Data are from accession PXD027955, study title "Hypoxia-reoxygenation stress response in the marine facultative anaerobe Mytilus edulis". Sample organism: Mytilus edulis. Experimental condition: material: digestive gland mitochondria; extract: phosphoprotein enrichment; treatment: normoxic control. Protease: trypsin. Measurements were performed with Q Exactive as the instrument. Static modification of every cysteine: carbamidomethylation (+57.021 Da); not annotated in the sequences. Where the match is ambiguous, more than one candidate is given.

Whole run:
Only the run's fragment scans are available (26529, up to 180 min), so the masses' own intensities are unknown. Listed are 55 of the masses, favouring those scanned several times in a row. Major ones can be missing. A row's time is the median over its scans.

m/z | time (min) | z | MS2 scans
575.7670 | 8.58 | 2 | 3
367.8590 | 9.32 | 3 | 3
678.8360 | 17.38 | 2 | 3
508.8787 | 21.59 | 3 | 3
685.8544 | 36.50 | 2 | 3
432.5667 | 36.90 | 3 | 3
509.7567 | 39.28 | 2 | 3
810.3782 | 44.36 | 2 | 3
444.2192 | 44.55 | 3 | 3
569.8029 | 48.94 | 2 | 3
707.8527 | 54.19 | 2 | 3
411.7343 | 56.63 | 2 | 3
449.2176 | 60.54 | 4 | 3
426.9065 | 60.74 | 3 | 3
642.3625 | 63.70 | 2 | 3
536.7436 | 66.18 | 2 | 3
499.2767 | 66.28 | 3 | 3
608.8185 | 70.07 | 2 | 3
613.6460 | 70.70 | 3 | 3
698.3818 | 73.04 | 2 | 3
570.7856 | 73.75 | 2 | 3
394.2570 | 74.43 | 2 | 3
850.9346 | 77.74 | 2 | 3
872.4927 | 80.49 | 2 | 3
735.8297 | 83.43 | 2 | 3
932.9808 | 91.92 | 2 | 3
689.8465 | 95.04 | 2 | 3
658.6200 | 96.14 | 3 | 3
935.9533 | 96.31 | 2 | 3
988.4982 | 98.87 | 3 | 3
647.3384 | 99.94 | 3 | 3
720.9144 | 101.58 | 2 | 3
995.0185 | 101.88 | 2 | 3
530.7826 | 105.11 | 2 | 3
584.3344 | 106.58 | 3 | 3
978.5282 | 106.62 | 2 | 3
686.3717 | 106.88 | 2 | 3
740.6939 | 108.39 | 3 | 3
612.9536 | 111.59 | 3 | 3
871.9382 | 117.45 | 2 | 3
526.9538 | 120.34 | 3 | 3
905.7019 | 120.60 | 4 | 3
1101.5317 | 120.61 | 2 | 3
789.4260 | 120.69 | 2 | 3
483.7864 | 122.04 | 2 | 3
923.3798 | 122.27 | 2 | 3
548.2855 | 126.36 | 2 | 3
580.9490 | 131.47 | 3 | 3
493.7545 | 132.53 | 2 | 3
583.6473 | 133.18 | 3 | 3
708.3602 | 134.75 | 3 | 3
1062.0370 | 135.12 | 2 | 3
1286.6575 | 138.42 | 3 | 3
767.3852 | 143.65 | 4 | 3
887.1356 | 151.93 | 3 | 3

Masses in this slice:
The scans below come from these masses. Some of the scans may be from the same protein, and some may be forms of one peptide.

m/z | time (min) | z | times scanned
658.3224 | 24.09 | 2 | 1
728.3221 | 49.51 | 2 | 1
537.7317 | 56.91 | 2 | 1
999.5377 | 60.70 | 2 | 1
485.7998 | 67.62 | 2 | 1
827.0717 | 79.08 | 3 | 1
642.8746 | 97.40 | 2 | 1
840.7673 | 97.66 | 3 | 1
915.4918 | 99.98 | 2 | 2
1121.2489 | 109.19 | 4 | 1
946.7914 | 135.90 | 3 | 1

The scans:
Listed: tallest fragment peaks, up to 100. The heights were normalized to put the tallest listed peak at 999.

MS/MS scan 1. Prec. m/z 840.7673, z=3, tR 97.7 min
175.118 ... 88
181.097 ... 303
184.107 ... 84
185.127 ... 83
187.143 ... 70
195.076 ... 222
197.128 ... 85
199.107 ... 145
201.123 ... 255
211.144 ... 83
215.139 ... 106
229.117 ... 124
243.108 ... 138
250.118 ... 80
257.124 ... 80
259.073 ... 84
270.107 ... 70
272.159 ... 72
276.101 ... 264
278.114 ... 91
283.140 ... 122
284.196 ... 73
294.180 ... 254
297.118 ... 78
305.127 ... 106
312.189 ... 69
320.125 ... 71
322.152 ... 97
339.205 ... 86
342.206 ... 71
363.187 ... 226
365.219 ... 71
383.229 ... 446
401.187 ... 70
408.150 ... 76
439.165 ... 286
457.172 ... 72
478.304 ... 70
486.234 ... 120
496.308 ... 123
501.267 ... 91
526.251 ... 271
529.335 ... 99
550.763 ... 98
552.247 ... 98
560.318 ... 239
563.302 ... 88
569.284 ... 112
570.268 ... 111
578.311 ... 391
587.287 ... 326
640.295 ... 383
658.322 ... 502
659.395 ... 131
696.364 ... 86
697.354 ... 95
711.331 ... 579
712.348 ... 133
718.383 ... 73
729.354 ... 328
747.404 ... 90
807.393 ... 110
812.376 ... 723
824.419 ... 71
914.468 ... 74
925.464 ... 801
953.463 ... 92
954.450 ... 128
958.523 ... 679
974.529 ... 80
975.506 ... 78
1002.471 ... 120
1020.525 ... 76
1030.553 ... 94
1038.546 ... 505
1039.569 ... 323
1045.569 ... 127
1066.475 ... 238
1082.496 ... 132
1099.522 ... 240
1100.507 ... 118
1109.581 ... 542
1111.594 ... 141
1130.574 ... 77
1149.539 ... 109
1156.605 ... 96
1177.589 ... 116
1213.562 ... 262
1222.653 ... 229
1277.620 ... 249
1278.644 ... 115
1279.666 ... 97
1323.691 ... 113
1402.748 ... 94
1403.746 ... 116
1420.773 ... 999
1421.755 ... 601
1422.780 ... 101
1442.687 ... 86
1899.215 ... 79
Peaks accounted for: 181.097: int(PT-H2O); 185.127: int(IA); 187.143: int(TI-CO); 197.128: int(TI-H2O); 199.107: int(PT); 215.139: int(TI); 243.108: int(NQ); 250.118: int(NY-CO); 257.124: int(QQ); 259.073: b2-NH3; 276.101: b2; 278.114: int(NY); 294.180: int(PTI-H2O); 312.189: int(PTI); 363.187: y3; 383.229: int(PTIA); 457.172: b4-NH3; 526.251: y4; 569.284: b5-H2O; 570.268: b5-NH3; 587.287: b5; 640.295: y5; 658.322: b6; 711.331: y6; 729.354: b7; 812.376: y7; 925.464: y8; 953.463: b9-H2O; 1020.525: y9-H2O; 1038.546: y9; 1082.496: b10-NH3; 1099.522: b10; 1109.581: y10; 1222.653: y11; 1402.748: y13-H2O; 1403.746: y13-NH3; 1420.773: y13
Sequence: QM[+15.9949]PTIAANQQPTIAIITANYSEK as its M+1 isotope
Estimated probability: 0.98

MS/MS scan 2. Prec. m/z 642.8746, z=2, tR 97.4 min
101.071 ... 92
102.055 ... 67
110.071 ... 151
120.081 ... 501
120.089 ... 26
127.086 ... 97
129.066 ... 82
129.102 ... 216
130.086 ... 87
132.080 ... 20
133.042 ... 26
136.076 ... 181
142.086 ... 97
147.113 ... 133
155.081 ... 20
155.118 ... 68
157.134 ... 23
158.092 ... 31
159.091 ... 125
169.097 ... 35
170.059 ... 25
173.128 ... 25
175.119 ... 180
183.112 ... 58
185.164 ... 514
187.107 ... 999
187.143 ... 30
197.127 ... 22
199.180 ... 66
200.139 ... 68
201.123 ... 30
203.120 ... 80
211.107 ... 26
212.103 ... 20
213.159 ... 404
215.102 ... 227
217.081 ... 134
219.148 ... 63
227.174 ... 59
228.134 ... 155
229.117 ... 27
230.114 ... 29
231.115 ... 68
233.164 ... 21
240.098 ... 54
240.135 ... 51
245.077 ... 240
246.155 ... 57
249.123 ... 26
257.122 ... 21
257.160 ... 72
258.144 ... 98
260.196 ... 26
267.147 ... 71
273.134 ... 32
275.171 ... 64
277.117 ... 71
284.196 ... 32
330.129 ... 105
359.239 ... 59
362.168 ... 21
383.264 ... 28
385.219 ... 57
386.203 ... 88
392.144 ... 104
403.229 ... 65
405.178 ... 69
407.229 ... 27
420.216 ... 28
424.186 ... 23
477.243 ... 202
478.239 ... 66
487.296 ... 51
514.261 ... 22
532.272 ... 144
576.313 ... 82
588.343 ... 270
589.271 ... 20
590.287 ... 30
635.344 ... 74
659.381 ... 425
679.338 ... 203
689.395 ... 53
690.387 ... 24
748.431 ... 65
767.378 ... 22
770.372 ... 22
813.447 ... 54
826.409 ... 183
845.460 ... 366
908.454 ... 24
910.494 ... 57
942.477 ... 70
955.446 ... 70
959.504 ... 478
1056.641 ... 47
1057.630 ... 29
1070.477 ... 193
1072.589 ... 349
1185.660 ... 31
Peaks accounted for: 101.071: Q immonium; 158.092: y1-NH3; 159.091: W immonium; 175.119: y1; 185.164: a2; 213.159: b2; 246.155: y2; 359.239: y3; 487.296: y4; 588.343: y5; 659.381: y6; 845.460: y7; 942.477: y8-NH3; 959.504: y8; 1072.589: y9; 1185.660: y10
Sequence: VLLNWATQIAR
Estimated probability: 0.99
Further peaks fit a co-eluting peptide: DVDEFFEQQK/2 at m/z 642.79, with 147.113: y1; 215.102: b2; 275.171: y2; 330.129: b3; 403.229: y3; 532.272: y4; 679.338: y5; 826.409: y6; 955.446: y7; 1070.477: y8

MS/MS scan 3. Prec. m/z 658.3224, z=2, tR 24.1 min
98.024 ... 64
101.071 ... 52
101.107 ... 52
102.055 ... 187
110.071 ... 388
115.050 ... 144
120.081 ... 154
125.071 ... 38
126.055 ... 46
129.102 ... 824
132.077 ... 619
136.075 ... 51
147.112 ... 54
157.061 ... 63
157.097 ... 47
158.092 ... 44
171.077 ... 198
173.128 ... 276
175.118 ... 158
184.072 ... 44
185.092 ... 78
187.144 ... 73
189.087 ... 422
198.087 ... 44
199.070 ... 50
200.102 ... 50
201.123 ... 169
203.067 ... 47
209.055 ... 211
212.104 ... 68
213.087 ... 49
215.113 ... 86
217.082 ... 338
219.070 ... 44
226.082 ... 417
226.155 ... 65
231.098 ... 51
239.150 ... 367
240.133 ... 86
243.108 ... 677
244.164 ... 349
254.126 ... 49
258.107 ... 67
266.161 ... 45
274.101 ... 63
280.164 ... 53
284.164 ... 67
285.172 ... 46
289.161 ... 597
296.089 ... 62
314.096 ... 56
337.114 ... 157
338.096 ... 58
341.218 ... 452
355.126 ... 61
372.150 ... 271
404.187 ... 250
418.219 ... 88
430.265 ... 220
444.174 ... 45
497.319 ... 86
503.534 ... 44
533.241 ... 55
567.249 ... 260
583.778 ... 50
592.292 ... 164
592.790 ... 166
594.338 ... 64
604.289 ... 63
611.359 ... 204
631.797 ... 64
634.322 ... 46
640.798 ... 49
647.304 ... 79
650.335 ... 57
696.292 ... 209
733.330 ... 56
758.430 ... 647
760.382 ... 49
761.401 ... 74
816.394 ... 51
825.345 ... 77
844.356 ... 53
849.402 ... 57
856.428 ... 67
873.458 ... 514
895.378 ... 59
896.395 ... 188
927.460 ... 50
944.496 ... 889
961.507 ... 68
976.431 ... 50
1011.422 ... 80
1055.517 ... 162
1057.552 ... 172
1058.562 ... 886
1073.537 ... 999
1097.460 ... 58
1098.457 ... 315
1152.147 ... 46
Peaks accounted for: 101.071: Q immonium; 101.107: K immonium; 102.055: E immonium; 120.081: F immonium; 129.102: y1-H2O; 147.112: y1; 215.113: a2; 226.082: b2-NH3; 226.155: y2-H2O; 243.108: b2; 244.164: y2; 341.218: y3; 355.126: b3-NH3; 372.150: b3; 418.219: int(FNR); 444.174: int(QEAD); 497.319: y4; 592.292: y10-H2O++; 592.790: y10-NH3++; 594.338: y5-NH3; 611.359: y5; 758.430: y6; 856.428: y7-NH3; 873.458: y7; 927.460: y8-NH3; 944.496: y8; 1055.517: y9-H2O; 1073.537: y9
Sequence: NQEADFNRPPK
Estimated probability: 0.99

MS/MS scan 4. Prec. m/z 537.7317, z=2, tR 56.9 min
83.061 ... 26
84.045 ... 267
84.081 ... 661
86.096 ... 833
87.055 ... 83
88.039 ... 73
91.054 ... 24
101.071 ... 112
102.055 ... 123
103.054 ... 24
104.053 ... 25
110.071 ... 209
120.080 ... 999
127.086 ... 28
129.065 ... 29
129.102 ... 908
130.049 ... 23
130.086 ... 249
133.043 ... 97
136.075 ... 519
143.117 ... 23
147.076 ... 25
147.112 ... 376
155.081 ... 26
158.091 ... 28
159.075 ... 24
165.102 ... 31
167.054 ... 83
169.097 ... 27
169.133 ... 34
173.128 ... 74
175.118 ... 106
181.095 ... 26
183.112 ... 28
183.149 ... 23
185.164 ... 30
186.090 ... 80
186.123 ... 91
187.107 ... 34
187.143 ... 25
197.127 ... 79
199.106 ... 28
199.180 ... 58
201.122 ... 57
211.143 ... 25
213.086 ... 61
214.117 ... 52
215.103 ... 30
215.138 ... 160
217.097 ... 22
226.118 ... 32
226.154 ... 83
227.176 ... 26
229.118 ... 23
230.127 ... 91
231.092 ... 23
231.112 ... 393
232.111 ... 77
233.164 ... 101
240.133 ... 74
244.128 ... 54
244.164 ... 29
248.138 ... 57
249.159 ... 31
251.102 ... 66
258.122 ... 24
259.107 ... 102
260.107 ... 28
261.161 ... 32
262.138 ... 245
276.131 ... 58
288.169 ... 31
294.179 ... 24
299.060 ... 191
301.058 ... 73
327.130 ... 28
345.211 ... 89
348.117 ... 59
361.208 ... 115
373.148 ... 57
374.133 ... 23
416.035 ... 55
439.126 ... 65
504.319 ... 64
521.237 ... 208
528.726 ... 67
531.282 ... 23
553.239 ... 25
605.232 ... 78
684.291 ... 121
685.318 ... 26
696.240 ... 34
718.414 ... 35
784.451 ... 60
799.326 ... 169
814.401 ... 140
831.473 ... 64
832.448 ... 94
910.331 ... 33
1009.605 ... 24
Peaks accounted for: 84.045: Q-NH3 immonium; 84.081: K-NH3 immonium; 88.039: D immonium; 101.071: a1; 120.080: F immonium; 129.102: y1-H2O; 130.086: y1-NH3; 133.043: C(cam) immonium; 136.075: Y immonium; 147.112: y1; 244.128: y2-H2O; 248.138: a2; 258.122: b2-H2O; 259.107: b2-NH3; 262.138: y2; 276.131: b2; 361.208: y3; 373.148: b3-H2O; 374.133: b3-NH3; 439.126: int(DYC); 521.237: y4; 528.726: p-H2O++; 696.240: b5-H2O; 799.326: y6; 910.331: b7-H2O
Sequence: QFDYCVDK
Estimated probability: 0.99

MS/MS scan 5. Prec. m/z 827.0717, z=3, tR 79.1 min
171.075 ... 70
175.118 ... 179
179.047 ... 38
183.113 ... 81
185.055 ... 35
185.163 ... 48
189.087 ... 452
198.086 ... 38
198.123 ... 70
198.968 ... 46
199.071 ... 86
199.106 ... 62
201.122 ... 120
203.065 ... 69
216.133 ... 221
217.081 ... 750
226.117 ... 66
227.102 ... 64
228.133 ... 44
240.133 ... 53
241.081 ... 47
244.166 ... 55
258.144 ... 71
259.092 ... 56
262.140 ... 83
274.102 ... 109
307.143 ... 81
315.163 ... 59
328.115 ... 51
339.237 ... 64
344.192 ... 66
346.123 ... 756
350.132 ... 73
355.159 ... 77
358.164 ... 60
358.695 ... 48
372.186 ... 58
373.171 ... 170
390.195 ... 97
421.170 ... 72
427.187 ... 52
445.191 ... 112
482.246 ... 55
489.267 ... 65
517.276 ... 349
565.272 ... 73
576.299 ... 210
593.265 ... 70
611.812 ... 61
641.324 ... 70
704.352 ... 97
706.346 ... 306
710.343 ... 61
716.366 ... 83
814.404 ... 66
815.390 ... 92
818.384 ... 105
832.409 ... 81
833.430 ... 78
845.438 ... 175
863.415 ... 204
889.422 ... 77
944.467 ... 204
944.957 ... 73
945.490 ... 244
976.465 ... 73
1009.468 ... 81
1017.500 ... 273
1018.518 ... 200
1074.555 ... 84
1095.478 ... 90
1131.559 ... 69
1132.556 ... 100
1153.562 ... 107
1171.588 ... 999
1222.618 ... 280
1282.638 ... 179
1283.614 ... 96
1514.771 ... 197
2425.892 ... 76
Peaks accounted for: 185.055: int(SD-H2O); 189.087: a2; 198.123: int(QP-CO); 199.071: b2-H2O; 199.106: int(PE-CO); 203.065: int(SD); 216.133: int(SK); 217.081: b2; 226.117: int(QP); 227.102: int(PE); 228.133: int(VQ); 240.133: int(AVS-H2O); 241.081: int(EE-H2O); 258.144: int(AVS); 259.092: int(EE); 262.140: y2; 274.102: int(SDA); 315.163: int(QSV); 328.115: b3-H2O; 344.192: int(SKQ); 346.123: b3; 350.132: int(FSD); 355.159: int(QPE); 372.186: y3-H2O; 373.171: y3-NH3; 390.195: y3; 421.170: int(FSDA); 445.191: b4; 489.267: y4; 576.299: y5; 641.324: y11-H2O++; 704.352: y6; 814.404: y7-H2O; 815.390: y7-NH3; 832.409: y7; 945.490: y8; 1017.500: y18++; 1131.559: y20++; 1171.588: y10; 1514.771: y13
Sequence: SEEVFSDAVSKQPELQQSVQDK as its M+1 isotope
Estimated probability: 0.99

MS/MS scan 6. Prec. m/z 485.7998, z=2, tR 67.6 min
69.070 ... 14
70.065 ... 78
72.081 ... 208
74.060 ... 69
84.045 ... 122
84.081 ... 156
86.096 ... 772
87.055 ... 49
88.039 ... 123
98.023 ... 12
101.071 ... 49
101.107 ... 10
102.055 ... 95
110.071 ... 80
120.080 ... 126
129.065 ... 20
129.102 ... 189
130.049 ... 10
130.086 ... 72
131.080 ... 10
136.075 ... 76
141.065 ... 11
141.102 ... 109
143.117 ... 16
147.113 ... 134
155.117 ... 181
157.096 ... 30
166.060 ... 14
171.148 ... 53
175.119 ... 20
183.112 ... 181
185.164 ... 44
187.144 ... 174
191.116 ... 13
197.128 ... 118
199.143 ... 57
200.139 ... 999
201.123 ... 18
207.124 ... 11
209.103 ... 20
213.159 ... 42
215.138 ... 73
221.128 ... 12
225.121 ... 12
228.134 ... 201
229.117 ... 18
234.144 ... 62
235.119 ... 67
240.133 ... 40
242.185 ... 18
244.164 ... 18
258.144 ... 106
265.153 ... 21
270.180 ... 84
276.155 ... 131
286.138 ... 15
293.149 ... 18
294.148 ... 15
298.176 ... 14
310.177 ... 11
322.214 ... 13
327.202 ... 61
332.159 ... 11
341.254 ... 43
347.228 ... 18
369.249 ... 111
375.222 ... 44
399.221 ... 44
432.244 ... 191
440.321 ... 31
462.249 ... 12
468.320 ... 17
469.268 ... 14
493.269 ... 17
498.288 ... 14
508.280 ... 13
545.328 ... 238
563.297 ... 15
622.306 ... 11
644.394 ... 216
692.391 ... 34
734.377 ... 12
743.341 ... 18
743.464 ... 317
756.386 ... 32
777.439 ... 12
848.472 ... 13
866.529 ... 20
Peaks accounted for: 70.065: P immonium; 72.081: V immonium; 84.045: E-H2O immonium; 84.081: K-NH3 immonium; 86.096: L/I immonium; 101.107: K immonium; 102.055: E immonium; 129.102: y1-H2O; 130.086: y1-NH3; 147.113: y1; 183.112: b2-H2O; 201.123: b2; 270.180: b5++; 286.138: int(GEV); 298.176: b3; 375.222: y3; 399.221: int(LGEV); 432.244: y4; 545.328: y5; 866.529: y8-NH3
Sequence: SIPKLGEVK
Estimated probability: 0.60
Alternatives: SIPKLGVEK (0.10); anything else (0.30)
The peaks leave doubt about the order of one residue pair.

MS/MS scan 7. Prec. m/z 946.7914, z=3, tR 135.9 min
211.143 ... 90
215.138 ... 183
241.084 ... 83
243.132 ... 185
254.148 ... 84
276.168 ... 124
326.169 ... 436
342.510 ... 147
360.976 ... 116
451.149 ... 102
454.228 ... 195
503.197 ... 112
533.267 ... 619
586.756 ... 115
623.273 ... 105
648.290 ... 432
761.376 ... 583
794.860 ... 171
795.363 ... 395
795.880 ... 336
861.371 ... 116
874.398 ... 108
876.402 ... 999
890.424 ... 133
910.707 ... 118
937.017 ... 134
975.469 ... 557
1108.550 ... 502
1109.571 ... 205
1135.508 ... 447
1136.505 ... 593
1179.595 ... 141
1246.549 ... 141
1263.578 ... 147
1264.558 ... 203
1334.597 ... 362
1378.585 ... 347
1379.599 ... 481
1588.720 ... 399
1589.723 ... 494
Peaks accounted for: 211.143: int(LP); 215.138: a2; 243.132: b2; 276.168: y2; 326.169: int(PLD); 454.228: int(PLDQ); 533.267: y4; 623.273: y10-H2O++; 648.290: y5; 761.376: y6; 794.860: y13++; 795.363: y13++ 13C; 876.402: y7; 975.469: y8; 1135.508: y9; 1136.505: y9 13C; 1246.549: y10-NH3; 1263.578: y10; 1378.585: y11; 1379.599: y11 13C; 1588.720: y13; 1589.723: y13 13C
Sequence: EILTTEYVEGLPLDQCVDLDQETR as its M+2 isotope
Estimated probability: 0.90

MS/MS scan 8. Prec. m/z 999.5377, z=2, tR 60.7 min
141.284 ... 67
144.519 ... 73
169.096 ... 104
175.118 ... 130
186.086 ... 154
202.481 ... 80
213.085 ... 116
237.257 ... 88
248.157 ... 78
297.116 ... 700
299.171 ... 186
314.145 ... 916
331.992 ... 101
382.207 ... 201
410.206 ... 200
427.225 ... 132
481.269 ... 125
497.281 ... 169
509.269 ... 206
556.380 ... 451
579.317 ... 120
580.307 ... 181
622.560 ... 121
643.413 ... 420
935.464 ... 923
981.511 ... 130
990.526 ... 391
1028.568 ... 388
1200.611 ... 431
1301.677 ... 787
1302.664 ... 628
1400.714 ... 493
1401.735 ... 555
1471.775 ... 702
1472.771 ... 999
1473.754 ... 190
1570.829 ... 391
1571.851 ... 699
Peaks accounted for: -
Sequence: no confident match

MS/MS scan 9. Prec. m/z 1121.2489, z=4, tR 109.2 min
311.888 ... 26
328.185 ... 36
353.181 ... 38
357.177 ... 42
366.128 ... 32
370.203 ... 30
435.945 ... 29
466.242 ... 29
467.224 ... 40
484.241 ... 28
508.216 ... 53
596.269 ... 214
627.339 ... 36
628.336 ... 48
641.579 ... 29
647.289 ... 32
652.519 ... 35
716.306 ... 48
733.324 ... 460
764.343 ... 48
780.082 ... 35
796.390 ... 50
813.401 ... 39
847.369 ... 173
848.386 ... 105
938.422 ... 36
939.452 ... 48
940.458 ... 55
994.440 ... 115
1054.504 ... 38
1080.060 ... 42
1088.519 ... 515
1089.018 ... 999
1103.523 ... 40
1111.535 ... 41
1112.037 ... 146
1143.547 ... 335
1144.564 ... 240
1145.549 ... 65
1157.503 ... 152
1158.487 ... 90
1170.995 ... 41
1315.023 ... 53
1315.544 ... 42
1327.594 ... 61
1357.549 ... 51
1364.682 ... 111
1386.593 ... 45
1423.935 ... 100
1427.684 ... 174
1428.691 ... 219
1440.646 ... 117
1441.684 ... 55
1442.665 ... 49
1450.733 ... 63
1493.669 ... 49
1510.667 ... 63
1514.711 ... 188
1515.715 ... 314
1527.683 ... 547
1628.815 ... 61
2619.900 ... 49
Peaks accounted for: 328.185: b3; 366.128: int(SYD); 484.241: b5-H2O; 508.216: y4; 716.306: y6-NH3; 733.324: y6; 764.343: y13++; 847.369: y7; 994.440: y8; 1157.503: y9; 1510.667: y13-NH3; 1527.683: y13
Sequence: VLDSSYDFDDDKTDGYKDFYQQGHIPSSVYFNPQNCSK as its M+2 isotope
Estimated probability: 0.55
Alternatives: anything else (0.45)

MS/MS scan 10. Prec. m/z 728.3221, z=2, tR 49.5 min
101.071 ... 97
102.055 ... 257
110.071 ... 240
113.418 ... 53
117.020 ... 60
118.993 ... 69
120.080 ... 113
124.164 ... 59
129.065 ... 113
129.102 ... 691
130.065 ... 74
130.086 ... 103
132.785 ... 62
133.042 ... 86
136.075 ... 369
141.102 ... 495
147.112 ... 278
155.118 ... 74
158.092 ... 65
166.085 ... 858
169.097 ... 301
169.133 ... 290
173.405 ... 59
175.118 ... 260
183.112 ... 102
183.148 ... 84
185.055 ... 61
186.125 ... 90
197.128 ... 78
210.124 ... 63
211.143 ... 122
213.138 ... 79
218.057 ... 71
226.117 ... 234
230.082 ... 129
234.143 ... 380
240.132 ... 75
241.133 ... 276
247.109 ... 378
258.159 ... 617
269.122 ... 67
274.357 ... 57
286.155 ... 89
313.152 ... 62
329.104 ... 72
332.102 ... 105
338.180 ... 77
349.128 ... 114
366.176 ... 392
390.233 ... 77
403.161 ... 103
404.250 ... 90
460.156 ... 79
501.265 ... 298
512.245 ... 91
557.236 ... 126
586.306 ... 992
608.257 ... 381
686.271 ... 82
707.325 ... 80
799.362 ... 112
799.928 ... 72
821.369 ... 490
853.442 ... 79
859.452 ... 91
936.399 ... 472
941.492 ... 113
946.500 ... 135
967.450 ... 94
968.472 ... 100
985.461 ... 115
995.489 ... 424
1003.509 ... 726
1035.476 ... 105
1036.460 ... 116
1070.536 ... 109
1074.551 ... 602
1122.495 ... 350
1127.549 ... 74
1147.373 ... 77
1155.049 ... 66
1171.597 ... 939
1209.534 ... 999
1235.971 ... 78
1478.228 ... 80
Peaks accounted for: 133.042: C(cam) immonium; 158.092: y1-NH3; 175.118: y1; 183.112: b2-CH4SO; 247.109: b2; 403.161: b4-H2O; 608.257: y4; 707.325: y5; 821.369: y6; 936.399: y7; 1035.476: y8; 1122.495: y9; 1209.534: y10
Sequence: VM[+15.9949]SSVDNVCCIR
Estimated probability: 0.99

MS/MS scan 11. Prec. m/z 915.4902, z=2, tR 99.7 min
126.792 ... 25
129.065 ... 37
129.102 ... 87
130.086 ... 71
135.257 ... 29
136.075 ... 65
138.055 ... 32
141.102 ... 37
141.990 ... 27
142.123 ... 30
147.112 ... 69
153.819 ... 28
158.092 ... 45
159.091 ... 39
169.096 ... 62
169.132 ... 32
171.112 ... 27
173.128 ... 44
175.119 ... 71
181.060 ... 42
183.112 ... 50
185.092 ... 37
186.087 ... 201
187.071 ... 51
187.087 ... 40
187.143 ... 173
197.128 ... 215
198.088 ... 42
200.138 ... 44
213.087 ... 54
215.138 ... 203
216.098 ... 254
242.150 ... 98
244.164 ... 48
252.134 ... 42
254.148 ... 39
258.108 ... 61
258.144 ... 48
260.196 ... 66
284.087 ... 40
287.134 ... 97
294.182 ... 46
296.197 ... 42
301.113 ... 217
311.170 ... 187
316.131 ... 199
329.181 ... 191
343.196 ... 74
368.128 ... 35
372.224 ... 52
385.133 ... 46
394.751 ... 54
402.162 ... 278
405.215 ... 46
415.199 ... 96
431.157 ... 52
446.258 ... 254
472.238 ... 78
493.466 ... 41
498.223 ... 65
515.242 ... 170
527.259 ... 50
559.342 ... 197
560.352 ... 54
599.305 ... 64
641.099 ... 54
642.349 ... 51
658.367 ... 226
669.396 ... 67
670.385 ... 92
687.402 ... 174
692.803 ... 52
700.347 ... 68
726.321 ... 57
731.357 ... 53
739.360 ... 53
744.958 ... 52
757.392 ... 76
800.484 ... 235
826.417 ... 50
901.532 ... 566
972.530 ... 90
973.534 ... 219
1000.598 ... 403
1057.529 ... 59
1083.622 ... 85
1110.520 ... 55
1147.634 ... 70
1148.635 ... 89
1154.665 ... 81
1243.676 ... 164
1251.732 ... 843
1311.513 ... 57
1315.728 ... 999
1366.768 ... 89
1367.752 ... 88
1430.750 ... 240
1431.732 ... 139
Peaks accounted for: 129.102: y1-H2O; 130.086: y1-NH3; 141.102: int(PA-CO); 147.112: y1; 158.092: int(NA-CO); 169.096: int(PA); 171.112: int(LG); 185.092: int(DP-CO); 186.087: int(NA); 187.071: int(AD); 187.143: a2; 197.128: b2-H2O; 198.088: int(TN-H2O); 213.087: int(DP); 215.138: b2; 216.098: int(TN); 242.150: int(IQ); 260.196: y2; 287.134: int(TNA); 301.113: int(NAD); 311.170: b3-H2O; 316.131: int(PAM[+15.9949]); 329.181: b3; 343.196: int(TIQ); 402.162: int(TNAD); 415.199: int(PAM[+15.9949]V); 431.157: int(DPAM[+15.9949]); 446.258: y4; 515.242: b5; 559.342: y5; 658.367: y12++; 669.396: y6-H2O; 687.402: y6; 800.484: y7; 901.532: y8; 1000.598: y9; 1147.634: y10; 1148.635: y10 13C; 1251.732: y12-CH4SO; 1315.728: y12; 1430.750: y13
Sequence: ITNADPAM[+15.9949]VTIQLGELK
Estimated probability: 0.99

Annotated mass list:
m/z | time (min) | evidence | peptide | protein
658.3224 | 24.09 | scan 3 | NQEADFNRPPK | Winged helix-turn-helix domain-containing protein (A0A8S3RBI2)
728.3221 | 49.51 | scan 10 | VM[+15.9949]SSVDNVCCIR | Receptor protein-tyrosine kinase (A0A8S3UNZ7)
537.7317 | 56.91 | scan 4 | QFDYCVDK | Receptor protein-tyrosine kinase (A0A8S3UNZ7)
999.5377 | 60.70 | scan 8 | no label | -
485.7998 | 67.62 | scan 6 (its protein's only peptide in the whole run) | SIPKLGEVK (uncertain) | FAAP24 (A0A8S3UR47), if the peptide is right (rests on one peptide)
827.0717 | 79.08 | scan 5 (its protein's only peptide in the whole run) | SEEVFSDAVSKQPELQQSVQDK as its M+1 isotope | ADCK (A0A8S3SXF7) (rests on one peptide)
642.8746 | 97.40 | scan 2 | VLLNWATQIAR | Receptor protein-tyrosine kinase (A0A8S3UNZ7)
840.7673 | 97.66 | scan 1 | QM[+15.9949]PTIAANQQPTIAIITANYSEK as its M+1 isotope | Winged helix-turn-helix domain-containing protein (A0A8S3RBI2)
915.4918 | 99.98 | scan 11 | ITNADPAM[+15.9949]VTIQLGELK | Winged helix-turn-helix domain-containing protein (A0A8S3RBI2)
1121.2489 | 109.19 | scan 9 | VLDSSYDFDDDKTDGYKDFYQQGHIPSSVYFNPQNCSK as its M+2 isotope (uncertain) | TST (A0A8S3TKD5), if the peptide is right
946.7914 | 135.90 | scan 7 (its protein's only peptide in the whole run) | EILTTEYVEGLPLDQCVDLDQETR as its M+2 isotope | ADCK (A0A8S3SXF7) (rests on one peptide)

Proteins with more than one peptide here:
- Scans 1, 3 and 11: 3 peptides of Winged helix-turn-helix domain-containing protein (MEDL_20272, A0A8S3RBI2). These scans cover residues 256-272, 303-325 and 492-502 of its 635 residues.
- Scans 2, 4 and 10: 3 peptides of Receptor protein-tyrosine kinase (MEDL_55070, A0A8S3UNZ7). These scans cover residues 664-671, 895-906 and 943-953 of its 1405 residues.
- Scans 5 and 7: 2 peptides of ADCK (MEDL_39351, A0A8S3SXF7). These scans cover residues 164-185 and 619-642 of its 1038 residues.